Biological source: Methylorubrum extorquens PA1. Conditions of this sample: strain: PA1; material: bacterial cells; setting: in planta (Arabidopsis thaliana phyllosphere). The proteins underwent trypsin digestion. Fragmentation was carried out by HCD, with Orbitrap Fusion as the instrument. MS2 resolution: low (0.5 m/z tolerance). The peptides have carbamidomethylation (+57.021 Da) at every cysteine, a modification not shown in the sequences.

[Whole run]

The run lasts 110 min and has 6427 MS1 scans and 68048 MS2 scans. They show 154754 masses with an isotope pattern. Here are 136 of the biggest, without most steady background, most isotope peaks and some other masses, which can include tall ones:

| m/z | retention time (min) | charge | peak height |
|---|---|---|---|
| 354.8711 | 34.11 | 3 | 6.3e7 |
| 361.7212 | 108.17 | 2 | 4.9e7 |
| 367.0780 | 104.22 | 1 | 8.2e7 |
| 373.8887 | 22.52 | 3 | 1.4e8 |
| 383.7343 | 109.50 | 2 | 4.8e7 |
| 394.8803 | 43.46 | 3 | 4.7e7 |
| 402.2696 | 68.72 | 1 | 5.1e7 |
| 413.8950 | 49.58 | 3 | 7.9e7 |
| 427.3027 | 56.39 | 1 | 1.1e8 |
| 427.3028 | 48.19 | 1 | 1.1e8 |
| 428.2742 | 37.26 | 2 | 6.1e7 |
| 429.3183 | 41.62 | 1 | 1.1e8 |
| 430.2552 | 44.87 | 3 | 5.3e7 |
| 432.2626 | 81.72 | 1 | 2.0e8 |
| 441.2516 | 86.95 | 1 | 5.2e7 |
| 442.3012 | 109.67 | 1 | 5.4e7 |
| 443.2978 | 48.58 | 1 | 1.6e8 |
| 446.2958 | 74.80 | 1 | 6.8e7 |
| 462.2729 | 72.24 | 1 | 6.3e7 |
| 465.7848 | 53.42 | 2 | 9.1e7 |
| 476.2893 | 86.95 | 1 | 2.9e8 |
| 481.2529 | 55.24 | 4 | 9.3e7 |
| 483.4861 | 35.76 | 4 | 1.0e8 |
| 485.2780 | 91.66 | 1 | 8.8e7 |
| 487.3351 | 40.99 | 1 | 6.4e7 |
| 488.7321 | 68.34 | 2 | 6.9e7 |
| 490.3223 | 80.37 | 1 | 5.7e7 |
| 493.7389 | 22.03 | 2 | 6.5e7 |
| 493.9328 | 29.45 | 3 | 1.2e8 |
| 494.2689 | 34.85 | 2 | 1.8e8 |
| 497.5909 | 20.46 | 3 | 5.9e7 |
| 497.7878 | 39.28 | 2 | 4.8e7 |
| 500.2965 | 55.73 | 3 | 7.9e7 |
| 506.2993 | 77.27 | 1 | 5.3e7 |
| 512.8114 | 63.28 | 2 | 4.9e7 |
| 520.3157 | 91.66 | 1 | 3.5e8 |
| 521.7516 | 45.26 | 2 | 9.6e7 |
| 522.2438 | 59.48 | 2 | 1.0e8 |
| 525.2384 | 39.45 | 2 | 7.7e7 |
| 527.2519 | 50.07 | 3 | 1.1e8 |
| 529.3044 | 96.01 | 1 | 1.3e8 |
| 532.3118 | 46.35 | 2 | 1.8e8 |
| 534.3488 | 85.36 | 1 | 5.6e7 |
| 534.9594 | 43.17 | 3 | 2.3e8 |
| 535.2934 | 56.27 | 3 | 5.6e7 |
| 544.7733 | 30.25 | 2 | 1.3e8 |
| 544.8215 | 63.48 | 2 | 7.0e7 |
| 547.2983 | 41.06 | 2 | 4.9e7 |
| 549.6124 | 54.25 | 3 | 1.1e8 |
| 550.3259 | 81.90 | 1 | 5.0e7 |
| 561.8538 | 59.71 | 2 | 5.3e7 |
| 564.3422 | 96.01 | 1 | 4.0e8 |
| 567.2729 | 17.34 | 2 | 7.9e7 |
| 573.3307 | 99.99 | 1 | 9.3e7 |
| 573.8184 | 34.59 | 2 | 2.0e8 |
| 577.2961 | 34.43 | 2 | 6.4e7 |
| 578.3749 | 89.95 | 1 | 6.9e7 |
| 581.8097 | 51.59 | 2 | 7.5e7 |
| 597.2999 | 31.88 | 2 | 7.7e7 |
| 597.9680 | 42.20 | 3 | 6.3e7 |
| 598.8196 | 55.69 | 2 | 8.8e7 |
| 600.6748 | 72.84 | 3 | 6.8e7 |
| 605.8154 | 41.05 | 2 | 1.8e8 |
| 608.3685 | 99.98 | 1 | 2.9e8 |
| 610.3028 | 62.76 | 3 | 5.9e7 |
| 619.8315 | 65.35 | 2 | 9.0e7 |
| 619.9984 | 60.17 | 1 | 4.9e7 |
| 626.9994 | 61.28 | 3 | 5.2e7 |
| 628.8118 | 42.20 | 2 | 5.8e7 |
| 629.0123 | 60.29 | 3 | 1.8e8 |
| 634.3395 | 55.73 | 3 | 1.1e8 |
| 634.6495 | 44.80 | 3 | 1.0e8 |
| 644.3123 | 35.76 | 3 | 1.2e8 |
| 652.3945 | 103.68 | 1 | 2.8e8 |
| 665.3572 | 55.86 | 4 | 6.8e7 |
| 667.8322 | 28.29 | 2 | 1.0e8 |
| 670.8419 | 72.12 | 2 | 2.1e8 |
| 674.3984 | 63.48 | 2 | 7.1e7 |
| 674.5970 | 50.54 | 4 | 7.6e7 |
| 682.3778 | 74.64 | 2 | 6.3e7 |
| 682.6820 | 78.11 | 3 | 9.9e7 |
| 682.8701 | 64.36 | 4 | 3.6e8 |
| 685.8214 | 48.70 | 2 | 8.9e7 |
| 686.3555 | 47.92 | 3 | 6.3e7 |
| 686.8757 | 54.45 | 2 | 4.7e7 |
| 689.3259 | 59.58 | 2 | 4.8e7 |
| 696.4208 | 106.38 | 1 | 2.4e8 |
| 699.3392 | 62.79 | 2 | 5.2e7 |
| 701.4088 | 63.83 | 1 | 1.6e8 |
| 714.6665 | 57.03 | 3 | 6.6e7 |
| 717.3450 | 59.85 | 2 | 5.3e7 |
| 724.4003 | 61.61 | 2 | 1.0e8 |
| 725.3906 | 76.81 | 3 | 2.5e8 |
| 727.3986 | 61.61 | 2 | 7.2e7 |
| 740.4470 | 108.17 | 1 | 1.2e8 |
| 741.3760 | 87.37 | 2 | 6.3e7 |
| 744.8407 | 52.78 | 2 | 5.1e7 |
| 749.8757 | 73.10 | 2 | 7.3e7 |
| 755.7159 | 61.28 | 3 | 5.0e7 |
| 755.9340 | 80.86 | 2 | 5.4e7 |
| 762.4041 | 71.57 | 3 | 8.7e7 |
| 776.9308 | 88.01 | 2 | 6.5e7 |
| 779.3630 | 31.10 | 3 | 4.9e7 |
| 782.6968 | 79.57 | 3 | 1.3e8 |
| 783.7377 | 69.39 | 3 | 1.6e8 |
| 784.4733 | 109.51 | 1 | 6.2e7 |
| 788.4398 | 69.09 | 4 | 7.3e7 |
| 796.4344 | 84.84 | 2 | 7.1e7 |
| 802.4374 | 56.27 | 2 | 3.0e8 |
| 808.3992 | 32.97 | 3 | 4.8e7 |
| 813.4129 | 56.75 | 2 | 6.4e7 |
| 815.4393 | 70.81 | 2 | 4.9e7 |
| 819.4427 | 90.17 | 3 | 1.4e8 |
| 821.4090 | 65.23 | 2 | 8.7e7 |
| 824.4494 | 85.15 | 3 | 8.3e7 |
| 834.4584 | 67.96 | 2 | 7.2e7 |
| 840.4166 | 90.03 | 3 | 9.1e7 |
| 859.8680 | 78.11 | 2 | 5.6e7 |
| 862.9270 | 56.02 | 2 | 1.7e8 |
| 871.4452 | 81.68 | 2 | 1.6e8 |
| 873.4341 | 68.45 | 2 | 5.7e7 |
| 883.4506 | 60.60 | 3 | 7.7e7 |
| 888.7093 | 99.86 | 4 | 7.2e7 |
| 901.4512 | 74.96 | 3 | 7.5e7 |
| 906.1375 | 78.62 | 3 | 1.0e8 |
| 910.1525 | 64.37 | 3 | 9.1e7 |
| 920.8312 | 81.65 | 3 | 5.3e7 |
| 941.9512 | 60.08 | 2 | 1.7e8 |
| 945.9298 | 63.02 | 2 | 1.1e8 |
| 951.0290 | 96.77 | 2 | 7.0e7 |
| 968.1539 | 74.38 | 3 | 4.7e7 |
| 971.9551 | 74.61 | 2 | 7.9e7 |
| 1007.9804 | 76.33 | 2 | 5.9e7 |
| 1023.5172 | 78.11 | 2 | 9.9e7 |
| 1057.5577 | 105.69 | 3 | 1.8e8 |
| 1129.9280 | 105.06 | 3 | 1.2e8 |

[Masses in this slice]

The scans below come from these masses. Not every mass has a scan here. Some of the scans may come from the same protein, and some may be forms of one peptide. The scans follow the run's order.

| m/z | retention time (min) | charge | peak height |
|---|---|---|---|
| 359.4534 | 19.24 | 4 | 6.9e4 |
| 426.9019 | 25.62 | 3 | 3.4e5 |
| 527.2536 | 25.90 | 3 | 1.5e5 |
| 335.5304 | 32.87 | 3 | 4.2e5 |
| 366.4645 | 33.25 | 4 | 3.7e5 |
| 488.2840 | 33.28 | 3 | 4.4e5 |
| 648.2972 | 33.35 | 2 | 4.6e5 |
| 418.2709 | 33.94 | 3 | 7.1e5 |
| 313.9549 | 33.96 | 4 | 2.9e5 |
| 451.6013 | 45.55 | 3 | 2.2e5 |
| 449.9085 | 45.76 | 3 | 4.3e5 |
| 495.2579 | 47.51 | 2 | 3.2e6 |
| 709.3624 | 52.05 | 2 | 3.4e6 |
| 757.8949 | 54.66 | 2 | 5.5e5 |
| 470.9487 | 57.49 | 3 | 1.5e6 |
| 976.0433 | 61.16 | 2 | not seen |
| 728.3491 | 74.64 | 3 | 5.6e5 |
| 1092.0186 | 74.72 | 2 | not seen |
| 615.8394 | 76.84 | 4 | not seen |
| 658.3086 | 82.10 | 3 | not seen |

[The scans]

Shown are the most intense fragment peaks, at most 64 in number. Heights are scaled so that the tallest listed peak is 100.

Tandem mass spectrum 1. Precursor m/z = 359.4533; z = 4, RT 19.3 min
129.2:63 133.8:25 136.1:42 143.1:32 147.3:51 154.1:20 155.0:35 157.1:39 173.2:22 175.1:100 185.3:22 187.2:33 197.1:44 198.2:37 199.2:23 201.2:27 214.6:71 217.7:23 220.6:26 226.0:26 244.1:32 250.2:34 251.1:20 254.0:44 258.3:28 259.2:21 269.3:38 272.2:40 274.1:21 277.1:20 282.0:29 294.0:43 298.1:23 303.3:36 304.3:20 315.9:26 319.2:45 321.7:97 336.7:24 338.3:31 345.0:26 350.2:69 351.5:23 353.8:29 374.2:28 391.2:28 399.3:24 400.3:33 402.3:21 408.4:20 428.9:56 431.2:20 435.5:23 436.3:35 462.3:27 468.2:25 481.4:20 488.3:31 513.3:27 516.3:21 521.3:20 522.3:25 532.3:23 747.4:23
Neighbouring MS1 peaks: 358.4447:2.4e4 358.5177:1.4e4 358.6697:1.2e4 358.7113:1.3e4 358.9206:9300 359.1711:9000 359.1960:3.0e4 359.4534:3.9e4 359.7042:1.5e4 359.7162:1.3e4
Peptide candidates:
* RHTGLIDVDRPR, 0.95
Source protein: 2'-deoxycytidine 5'-triphosphate deaminase (KEC54_01770, A0AAX3WFS5, Methylorubrum extorquens)
Annotated peaks:
  175.1 y1
  272.2 y2
  294.0 b2
  157.1 y1-H2O
  254.0 y2-H2O
  277.1 b2-NH3
  129.2 a1

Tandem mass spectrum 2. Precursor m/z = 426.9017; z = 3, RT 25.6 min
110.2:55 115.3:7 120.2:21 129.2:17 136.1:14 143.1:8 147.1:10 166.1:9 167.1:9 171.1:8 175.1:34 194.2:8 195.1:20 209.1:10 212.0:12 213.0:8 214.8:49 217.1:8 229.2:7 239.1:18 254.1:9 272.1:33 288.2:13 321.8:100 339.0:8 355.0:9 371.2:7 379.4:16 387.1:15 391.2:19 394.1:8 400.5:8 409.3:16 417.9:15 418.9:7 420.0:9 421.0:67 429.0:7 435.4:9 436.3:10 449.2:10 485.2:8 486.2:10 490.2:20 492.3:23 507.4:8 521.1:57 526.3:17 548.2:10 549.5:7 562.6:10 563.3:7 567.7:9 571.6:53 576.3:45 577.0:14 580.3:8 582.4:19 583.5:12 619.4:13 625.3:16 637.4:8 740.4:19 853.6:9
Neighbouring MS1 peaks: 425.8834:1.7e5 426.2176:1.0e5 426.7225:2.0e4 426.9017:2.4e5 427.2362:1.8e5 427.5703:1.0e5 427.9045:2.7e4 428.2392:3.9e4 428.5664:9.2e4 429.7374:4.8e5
Peptide candidates:
* HTGLIDVDRPR, 0.99
Source protein: 2'-deoxycytidine 5'-triphosphate deaminase (KEC54_01770, A0AAX3WFS5, Methylorubrum extorquens)
Annotated peaks:
  175.1 y1
  272.1 y2
  321.8 y5^2+
  379.4 y6^2+
  492.3 y8^2+
  521.1 y9^2+
  571.6 y10^2+
  239.1 b2
  120.2 b2^2+
  409.3 b4
  637.4 b6
  254.1 y2-H2O
  526.3 y4-NH3
  391.2 b4-H2O
  214.8 y3^2+ or y5^3+
  421.0 parent-H2O^3+
  110.2 H immonium

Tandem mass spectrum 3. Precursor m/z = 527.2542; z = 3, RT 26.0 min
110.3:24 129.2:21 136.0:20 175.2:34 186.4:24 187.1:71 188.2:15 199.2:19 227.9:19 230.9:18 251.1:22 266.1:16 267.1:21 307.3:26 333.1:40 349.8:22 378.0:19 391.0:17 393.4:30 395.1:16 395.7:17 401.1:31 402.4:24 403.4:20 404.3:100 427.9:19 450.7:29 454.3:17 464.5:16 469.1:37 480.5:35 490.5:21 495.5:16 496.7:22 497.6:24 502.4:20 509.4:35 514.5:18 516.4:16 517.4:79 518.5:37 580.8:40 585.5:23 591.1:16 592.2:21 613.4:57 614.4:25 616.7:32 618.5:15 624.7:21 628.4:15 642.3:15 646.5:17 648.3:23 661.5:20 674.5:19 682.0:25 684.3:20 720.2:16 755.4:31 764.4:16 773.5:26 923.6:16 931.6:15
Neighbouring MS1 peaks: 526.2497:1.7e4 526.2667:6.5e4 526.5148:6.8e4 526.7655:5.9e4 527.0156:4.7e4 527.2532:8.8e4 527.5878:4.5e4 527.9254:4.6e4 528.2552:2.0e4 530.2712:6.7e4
Peptide candidates:
* QRFGSDDQEIASAR, 0.99
Source protein: Uncharacterized protein (BK022_06325, A0A1S1P7X4, Methylorubrum extorquens)
Annotated peaks:
  175.2 y1
  333.1 y3
  517.4 y5
  646.5 y6
  648.3 y12^2+
  624.7 b11^2+
  628.4 y6-H2O
  404.3 y4 or a3
  518.5 y5 13C

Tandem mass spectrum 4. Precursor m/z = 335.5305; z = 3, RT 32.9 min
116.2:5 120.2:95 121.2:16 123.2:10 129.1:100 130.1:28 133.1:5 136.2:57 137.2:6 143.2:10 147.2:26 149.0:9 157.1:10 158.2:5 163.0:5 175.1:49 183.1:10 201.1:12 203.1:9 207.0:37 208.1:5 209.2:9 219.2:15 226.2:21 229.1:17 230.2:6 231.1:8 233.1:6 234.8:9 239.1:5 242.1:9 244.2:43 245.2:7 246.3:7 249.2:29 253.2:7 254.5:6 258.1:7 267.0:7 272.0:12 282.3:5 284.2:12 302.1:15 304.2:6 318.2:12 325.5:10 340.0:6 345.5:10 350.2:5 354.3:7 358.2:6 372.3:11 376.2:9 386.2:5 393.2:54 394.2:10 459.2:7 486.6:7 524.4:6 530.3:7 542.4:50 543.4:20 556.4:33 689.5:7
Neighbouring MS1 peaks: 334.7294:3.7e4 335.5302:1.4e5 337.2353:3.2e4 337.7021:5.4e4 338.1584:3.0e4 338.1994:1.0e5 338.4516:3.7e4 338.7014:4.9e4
Peptide candidates:
* LDSFGLKPK, 0.99
Source protein: Carbamoyl phosphate synthase large chain (carB, A0AAX3WIG1, Methylorubrum extorquens)
Annotated peaks:
  147.2 y1
  244.2 y2
  372.3 y3
  542.4 y5
  272.0 y5^2+
  689.5 y6
  345.5 y6^2+
  229.1 b2
  129.1 y1-H2O
  354.3 y3-H2O
  201.1 a2
  120.2 F immonium
  543.4 y5 13C

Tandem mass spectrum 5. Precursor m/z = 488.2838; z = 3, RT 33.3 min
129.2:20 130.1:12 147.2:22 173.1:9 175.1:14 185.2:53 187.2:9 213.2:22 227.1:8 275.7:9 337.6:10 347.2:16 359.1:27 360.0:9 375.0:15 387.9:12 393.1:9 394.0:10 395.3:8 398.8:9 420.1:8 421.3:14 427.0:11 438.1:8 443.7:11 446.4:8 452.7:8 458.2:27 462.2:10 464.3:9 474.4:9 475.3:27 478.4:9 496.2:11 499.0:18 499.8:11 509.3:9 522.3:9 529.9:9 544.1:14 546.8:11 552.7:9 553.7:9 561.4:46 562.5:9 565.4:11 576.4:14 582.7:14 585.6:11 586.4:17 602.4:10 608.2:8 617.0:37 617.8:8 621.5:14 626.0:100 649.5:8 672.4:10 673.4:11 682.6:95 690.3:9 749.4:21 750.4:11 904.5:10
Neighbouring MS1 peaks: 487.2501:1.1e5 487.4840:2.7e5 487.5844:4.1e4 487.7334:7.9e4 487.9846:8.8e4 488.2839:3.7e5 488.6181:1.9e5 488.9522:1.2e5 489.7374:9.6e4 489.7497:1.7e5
Peptide candidates:
* VLEGRPHIVDSIK, 0.99
Source protein: Carbamoyl phosphate synthase large chain (carB, A0AAX3WIG1, Methylorubrum extorquens)
Annotated peaks:
  147.2 y1
  347.2 y3
  462.2 y4
  561.4 y5
  626.0 y11^2+
  682.6 y12^2+
  213.2 b2
  395.3 b7^2+
  602.4 b11^2+
  129.2 y1-H2O
  617.0 y11-H2O^2+
  185.2 a2
  562.5 y5 13C

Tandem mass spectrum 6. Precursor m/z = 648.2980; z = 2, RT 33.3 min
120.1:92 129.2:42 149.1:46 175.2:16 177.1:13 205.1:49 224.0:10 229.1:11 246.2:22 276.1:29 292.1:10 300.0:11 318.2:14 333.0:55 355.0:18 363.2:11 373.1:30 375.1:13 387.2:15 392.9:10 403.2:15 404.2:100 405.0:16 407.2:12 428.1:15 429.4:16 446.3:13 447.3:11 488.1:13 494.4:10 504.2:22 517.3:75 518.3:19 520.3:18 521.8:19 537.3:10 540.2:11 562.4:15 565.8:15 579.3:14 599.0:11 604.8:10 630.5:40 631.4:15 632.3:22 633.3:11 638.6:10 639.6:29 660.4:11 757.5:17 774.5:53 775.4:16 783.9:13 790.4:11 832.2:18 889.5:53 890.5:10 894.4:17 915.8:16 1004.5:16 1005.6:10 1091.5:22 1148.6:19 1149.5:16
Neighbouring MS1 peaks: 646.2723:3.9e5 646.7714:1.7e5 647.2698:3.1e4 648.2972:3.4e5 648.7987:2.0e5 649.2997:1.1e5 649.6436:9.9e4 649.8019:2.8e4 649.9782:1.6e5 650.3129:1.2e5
Against scan 3, this peptide measures about 284.16 Da lighter. Shared peaks include scan 3's y1, y3 and y5.
Peptide candidates:
* FGSDDQEIASAR, 0.99
Source protein: Uncharacterized protein (BK022_06325, A0A1S1P7X4, Methylorubrum extorquens)
Annotated peaks:
  175.2 y1
  246.2 y2
  333.0 y3
  404.2 y4
  517.3 y5
  774.5 y7
  889.5 y8
  1004.5 y9
  1091.5 y10
  1148.6 y11
  205.1 b2
  292.1 b3
  407.2 b4
  229.1 y2-NH3
  387.2 y4-NH3
  504.2 b5-H2O
  632.3 b6-H2O
  177.1 a2
  405.0 y4 13C
  518.3 y5 13C
  633.3 b6-H2O 13C
  775.4 y7 13C
  890.5 y8 13C
  1005.6 y9 13C
  1149.5 y11 13C

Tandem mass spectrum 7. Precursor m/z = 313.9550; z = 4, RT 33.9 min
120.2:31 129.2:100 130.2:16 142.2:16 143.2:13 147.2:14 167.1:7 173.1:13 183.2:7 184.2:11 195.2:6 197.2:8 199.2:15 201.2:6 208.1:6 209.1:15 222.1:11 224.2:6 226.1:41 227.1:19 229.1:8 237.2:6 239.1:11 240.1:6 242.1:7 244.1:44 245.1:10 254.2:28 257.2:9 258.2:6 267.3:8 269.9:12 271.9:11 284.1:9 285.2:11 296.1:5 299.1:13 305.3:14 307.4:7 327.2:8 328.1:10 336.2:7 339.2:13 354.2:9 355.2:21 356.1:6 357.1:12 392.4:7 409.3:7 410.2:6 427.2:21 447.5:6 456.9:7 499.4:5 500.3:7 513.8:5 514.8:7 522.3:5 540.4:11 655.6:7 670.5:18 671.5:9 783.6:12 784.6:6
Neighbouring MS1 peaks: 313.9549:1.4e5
Peptide candidates:
* LLDKLGLKQPK, 0.99
Source protein: Carbamoyl phosphate synthase large chain (carB, A0AAX3WIG1, Methylorubrum extorquens)
Annotated peaks:
  147.2 y1
  244.1 y2
  500.3 y4
  307.4 y5^2+
  670.5 y6
  783.6 y7
  392.4 y7^2+
  513.8 y9^2+
  129.2 y1-H2O
  226.1 y2-H2O
  199.2 a2
  671.5 y6 13C
  784.6 y7 13C

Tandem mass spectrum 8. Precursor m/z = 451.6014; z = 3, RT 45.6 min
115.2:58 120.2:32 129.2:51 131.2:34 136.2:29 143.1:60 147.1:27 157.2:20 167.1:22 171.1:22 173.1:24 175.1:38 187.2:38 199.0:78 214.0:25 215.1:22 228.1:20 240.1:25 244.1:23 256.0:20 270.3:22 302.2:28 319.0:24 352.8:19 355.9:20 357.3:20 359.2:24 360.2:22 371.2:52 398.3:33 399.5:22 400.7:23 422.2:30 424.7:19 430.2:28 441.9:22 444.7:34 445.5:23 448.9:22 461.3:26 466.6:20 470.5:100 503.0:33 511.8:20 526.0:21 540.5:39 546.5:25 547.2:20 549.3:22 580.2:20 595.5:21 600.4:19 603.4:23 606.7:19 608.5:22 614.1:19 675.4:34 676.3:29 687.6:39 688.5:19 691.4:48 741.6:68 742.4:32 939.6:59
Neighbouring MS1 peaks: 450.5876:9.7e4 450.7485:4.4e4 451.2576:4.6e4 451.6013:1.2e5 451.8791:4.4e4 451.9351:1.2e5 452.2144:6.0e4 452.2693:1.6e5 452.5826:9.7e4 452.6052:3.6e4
Peptide candidates:
* AALGTPTPDRLLK, 0.99
Source protein: Carbamoyl phosphate synthase large chain (carB, A0AAX3WIG1, Methylorubrum extorquens)
Annotated peaks:
  147.1 y1
  187.2 y3^2+
  741.6 y6
  371.2 y6^2+
  939.6 y8
  470.5 y8^2+
  549.3 y10^2+
  143.1 b2
  547.2 b11^2+
  129.2 y1-H2O
  115.2 a2
  228.1 a3
  256.0 b3 or b6^2+
  422.2 y7^2+ or y12-H2O^3+
  742.4 y6 13C

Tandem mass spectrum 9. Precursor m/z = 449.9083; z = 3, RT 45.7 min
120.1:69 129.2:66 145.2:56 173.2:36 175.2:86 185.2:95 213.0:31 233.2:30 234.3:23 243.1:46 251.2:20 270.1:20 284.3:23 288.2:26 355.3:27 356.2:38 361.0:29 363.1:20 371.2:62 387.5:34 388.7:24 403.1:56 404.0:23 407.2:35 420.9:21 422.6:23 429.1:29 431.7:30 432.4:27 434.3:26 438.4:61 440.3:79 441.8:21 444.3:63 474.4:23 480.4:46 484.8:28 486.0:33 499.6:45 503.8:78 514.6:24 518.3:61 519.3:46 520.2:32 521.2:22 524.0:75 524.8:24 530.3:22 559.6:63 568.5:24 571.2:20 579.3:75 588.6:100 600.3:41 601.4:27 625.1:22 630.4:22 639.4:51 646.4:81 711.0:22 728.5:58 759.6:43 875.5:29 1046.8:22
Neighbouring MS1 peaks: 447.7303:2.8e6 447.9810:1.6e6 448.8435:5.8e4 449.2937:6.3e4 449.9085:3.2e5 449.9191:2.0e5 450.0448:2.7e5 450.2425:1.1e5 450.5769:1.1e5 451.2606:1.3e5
Peptide candidates:
* ATESSLLKDLDR, 0.99
Source protein: Uncharacterized protein (BK022_06325, A0A1S1P7X4, Methylorubrum extorquens)
Annotated peaks:
  175.2 y1
  518.3 y4
  646.4 y5
  759.6 y6
  480.4 y8^2+
  1046.8 y9
  524.0 y9^2+
  588.6 y10^2+
  173.2 b2
  284.3 b3-H2O
  145.2 a2
  444.3 parent-H2O^3+

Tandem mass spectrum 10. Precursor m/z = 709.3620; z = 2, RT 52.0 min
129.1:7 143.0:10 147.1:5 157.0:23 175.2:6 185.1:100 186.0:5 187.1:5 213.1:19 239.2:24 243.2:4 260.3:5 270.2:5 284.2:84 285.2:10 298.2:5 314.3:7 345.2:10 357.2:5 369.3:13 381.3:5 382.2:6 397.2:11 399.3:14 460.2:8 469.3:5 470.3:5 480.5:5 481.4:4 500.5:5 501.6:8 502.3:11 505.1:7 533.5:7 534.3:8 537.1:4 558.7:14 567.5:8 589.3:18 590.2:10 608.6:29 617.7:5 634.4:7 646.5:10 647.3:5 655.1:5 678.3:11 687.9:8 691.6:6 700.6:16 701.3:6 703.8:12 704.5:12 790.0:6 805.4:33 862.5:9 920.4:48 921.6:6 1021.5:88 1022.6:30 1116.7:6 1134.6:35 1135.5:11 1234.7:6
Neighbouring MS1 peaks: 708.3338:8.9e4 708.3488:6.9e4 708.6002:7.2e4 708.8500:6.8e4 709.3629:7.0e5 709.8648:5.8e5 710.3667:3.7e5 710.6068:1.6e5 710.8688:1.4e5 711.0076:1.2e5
Peptide candidates:
* LAVLTDTDEDAVR, 0.99
Source protein: Carbamoyl phosphate synthase large chain (carB, A0AAX3WIG1, Methylorubrum extorquens)
Annotated peaks:
  175.2 y1
  345.2 y3
  460.2 y4
  589.3 y5
  805.4 y7
  920.4 y8
  1021.5 y9
  1134.6 y10
  185.1 b2
  284.2 b3
  397.2 b4
  502.3 y9-H2O^2+
  480.5 b5-H2O
  369.3 a4
  157.0 a2 or y1-H2O
  700.6 parent-H2O^2+
  921.6 y8 13C
  1022.6 y9 13C
  1135.5 y10 13C

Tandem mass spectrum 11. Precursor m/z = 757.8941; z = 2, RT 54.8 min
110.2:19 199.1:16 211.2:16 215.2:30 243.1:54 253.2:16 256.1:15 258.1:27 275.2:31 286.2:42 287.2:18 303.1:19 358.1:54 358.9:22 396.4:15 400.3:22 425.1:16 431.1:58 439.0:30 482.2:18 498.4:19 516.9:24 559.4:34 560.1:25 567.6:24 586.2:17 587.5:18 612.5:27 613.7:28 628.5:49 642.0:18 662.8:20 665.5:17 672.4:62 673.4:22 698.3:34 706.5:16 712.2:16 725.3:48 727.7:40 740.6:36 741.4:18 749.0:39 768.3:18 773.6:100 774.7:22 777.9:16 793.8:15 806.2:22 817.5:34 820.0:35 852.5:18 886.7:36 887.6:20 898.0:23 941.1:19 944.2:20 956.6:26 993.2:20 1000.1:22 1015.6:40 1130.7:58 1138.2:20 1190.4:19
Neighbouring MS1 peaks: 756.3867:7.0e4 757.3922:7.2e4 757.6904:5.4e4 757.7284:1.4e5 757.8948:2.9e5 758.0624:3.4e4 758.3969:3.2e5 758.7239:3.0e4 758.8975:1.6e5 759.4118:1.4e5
Peptide candidates:
* AALEDELTLQQQR, 0.99
Source protein: Uncharacterized protein (BK022_06325, A0A1S1P7X4, Methylorubrum extorquens)
Annotated peaks:
  303.1 y2
  431.1 y3
  559.4 y4
  672.4 y5
  773.6 y6
  886.7 y7
  1015.6 y8
  1130.7 y9
  256.1 b3
  956.6 b9
  482.2 b5-H2O
  749.0 parent-H2O^2+
  673.4 y5 13C
  774.7 y6 13C
  887.6 y7 13C

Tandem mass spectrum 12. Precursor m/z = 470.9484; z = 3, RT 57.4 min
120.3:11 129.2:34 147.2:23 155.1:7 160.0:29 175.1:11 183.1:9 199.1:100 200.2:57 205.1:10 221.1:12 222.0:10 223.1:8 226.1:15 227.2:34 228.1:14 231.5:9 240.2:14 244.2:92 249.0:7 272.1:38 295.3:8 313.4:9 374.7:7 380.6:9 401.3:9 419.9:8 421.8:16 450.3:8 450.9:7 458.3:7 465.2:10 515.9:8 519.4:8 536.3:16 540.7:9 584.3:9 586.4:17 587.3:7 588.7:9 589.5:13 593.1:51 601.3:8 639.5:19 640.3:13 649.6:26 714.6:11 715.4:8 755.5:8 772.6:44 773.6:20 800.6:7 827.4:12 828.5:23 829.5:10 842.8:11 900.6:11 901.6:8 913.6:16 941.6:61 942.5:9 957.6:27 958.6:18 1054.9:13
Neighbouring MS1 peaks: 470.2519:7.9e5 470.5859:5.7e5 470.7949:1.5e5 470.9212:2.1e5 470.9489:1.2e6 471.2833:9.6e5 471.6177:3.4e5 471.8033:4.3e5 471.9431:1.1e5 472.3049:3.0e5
Peptide candidates:
* IINIDTDRIIPK, 0.99
Source protein: 3-isopropylmalate dehydratase small subunit (leuD, A9VZG4, Methylorubrum extorquens)
Annotated peaks:
  147.2 y1
  244.2 y2
  421.8 y7^2+
  957.6 y8
  593.1 y10^2+
  649.6 y11^2+
  227.2 b2
  941.6 b8
  129.2 y1-H2O
  199.1 a2
  313.4 a3
  465.2 parent-H2O^3+
  942.5 b8 13C
  958.6 y8 13C

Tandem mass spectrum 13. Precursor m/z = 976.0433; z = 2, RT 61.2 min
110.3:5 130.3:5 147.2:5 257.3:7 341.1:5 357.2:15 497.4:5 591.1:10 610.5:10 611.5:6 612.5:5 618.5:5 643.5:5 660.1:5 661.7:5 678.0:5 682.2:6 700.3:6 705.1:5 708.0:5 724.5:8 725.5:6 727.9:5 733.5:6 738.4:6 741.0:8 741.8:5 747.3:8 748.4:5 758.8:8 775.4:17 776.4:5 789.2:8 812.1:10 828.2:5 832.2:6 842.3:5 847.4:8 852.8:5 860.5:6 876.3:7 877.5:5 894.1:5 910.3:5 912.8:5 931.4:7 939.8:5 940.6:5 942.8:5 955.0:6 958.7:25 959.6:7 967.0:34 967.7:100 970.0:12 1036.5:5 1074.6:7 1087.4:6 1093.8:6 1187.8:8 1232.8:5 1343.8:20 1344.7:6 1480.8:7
Peptide candidates:
* QAGTLHGVIVQFGGQTPLK, 0.99
Source protein: Carbamoyl phosphate synthase large chain (carB, A0AAX3WIG1, Methylorubrum extorquens)
Annotated peaks:
  147.2 y1
  357.2 y3
  643.5 y6
  700.3 y7
  847.4 y8
  1074.6 y10
  1187.8 y11
  1343.8 y13
  1480.8 y14
  741.0 y14^2+
  341.1 b4-NH3
  591.1 b6-NH3
  747.3 b8-NH3
  860.5 b9-NH3
  958.7 b10-H2O
  967.0 parent-H2O^2+
  748.4 b8-NH3 13C
  1344.7 y13 13C

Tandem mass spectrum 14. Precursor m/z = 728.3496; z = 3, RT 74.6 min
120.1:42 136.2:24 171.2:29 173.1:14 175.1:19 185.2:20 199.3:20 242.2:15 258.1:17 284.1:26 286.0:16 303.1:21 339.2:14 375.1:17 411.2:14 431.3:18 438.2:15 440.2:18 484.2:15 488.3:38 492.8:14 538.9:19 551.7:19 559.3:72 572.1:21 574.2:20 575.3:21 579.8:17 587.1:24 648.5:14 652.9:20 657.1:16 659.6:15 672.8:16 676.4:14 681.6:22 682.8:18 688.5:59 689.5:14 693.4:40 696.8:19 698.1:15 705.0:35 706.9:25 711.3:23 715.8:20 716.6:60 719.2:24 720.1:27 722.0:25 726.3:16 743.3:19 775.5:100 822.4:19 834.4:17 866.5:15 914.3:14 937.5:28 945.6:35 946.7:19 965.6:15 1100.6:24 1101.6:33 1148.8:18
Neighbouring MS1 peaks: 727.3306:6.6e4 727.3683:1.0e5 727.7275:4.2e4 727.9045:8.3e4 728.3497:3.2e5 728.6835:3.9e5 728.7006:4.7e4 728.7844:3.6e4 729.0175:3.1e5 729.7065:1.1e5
Peptide candidates:
* VHYAGFFDPGFGLSEAGGAGAR, 0.99
Source protein: 2'-deoxycytidine 5'-triphosphate deaminase (KEC54_01770, A0AAX3WFS5, Methylorubrum extorquens)
Annotated peaks:
  175.1 y1
  303.1 y3
  431.3 y5
  488.3 y6
  559.3 y7
  688.5 y8
  775.5 y9
  945.6 y11
  575.3 y13^2+
  681.6 y15^2+
  822.4 b7
  937.5 b8
  648.5 b12^2+
  705.0 b13^2+
  120.1 F immonium
  136.2 Y immonium
  689.5 y8 13C
  946.7 y11 13C

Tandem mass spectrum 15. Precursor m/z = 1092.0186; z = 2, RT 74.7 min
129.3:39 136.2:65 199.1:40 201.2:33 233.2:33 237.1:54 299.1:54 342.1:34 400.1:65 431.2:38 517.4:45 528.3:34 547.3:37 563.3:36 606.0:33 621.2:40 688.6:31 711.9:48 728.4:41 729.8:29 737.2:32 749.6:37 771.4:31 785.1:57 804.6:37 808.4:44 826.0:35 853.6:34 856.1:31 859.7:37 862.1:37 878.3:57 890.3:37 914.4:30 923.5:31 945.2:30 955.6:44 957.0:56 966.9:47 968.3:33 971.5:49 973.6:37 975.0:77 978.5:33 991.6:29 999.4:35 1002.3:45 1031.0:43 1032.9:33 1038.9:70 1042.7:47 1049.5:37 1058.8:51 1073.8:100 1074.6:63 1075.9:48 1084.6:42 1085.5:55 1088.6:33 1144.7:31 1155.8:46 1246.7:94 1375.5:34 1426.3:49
Peptide candidates:
* VHYAGFFDPGFGLSEAGGAGAR, 0.90
Source protein: 2'-deoxycytidine 5'-triphosphate deaminase (KEC54_01770, A0AAX3WFS5, Methylorubrum extorquens)
Annotated peaks:
  431.2 y5
  945.2 y11
  1246.7 y14
  1042.7 y21^2+
  237.1 b2
  400.1 b3
  528.3 b5
  136.2 Y immonium

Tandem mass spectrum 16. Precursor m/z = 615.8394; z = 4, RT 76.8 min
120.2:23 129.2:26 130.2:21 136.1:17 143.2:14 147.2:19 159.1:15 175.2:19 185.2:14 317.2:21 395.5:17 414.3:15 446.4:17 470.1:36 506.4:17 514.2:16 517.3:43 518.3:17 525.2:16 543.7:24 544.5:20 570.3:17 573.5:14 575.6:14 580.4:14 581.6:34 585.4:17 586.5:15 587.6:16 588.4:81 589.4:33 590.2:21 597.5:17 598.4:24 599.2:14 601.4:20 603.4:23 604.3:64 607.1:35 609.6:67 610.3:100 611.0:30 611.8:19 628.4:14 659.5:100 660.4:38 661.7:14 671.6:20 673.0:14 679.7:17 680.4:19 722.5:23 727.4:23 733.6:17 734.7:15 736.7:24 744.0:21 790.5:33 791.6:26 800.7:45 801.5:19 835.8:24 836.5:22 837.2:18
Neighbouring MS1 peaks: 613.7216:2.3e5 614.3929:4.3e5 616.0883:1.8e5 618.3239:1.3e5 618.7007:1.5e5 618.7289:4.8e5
Peptide candidates:
* AALLHKVPYYTTLAGAMAAAEGIK, 0.99
Source protein: Carbamoyl phosphate synthase large chain (carB, A0AAX3WIG1, Methylorubrum extorquens)
Annotated peaks:
  147.2 y1
  317.2 y3
  446.4 y4
  517.3 y5
  588.4 y6
  659.5 y7
  790.5 y8
  143.2 b2
  506.4 b5
  733.6 b7
  736.7 b13^2+
  800.7 b15^2+
  136.1 Y immonium
  518.3 y5 13C
  589.4 y6 13C
  660.4 y7 13C

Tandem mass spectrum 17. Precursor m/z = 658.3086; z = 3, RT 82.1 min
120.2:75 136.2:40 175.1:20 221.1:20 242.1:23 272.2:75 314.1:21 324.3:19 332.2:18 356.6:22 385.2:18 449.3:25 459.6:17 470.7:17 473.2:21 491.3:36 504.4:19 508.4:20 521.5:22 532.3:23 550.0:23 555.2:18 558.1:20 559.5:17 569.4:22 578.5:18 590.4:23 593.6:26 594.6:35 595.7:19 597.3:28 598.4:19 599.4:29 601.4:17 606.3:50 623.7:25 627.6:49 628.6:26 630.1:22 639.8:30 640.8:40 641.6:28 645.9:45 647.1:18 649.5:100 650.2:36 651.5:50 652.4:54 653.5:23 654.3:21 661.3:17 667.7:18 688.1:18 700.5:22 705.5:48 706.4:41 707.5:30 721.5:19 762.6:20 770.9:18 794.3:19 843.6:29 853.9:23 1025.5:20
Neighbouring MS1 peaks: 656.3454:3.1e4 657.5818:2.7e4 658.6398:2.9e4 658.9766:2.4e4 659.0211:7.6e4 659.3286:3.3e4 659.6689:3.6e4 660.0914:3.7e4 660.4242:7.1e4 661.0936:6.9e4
Peptide candidates: no reliable match

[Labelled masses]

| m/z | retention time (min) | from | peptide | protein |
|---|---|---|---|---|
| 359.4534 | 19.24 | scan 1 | RHTGLIDVDRPR | 2'-deoxycytidine 5'-triphosphate deaminase (A0AAX3WFS5) |
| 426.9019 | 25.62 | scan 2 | HTGLIDVDRPR | 2'-deoxycytidine 5'-triphosphate deaminase (A0AAX3WFS5) |
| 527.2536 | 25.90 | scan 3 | QRFGSDDQEIASAR | Uncharacterized protein (A0A1S1P7X4) |
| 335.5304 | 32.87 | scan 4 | LDSFGLKPK | carB |
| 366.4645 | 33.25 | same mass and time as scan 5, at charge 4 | VLEGRPHIVDSIK | carB |
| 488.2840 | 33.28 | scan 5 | VLEGRPHIVDSIK | carB |
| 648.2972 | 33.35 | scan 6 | FGSDDQEIASAR | Uncharacterized protein (A0A1S1P7X4) |
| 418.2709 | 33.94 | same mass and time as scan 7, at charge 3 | LLDKLGLKQPK | carB |
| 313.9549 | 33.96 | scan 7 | LLDKLGLKQPK | carB |
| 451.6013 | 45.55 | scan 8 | AALGTPTPDRLLK | carB |
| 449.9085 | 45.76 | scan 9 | ATESSLLKDLDR | Uncharacterized protein (A0A1S1P7X4) |
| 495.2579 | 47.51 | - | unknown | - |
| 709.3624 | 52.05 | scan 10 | LAVLTDTDEDAVR | carB |
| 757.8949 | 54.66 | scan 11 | AALEDELTLQQQR | Uncharacterized protein (A0A1S1P7X4) |
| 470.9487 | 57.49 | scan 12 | IINIDTDRIIPK | leuD |
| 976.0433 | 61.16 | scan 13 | QAGTLHGVIVQFGGQTPLK | carB |
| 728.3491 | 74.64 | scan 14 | VHYAGFFDPGFGLSEAGGAGAR | 2'-deoxycytidine 5'-triphosphate deaminase (A0AAX3WFS5) |
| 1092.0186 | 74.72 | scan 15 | VHYAGFFDPGFGLSEAGGAGAR | 2'-deoxycytidine 5'-triphosphate deaminase (A0AAX3WFS5) |
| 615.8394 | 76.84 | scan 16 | AALLHKVPYYTTLAGAMAAAEGIK | carB |
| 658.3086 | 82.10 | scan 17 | unknown | - |

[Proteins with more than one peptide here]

- Scans 1, 2, 14 and 15: 3 peptides of 2'-deoxycytidine 5'-triphosphate deaminase (KEC54_01770, A0AAX3WFS5, Methylorubrum extorquens). These scans cover residues 219-230 and 287-308 of its 372 residues.
- Scans 3, 6, 9 and 11: 4 peptides of Uncharacterized protein (BK022_06325, A0A1S1P7X4, Methylorubrum extorquens). These scans cover residues 32-70 of its 91 residues.
- Scans 4, 5, 7, 8, 10, 13 and 16: 7 peptides of Carbamoyl phosphate synthase large chain (carB, A0AAX3WIG1, Methylorubrum extorquens). These scans cover residues 482-494, 557-569, 695-713, 745-755, 959-967, 1078-1090 and 1116-1139 of its 1157 residues.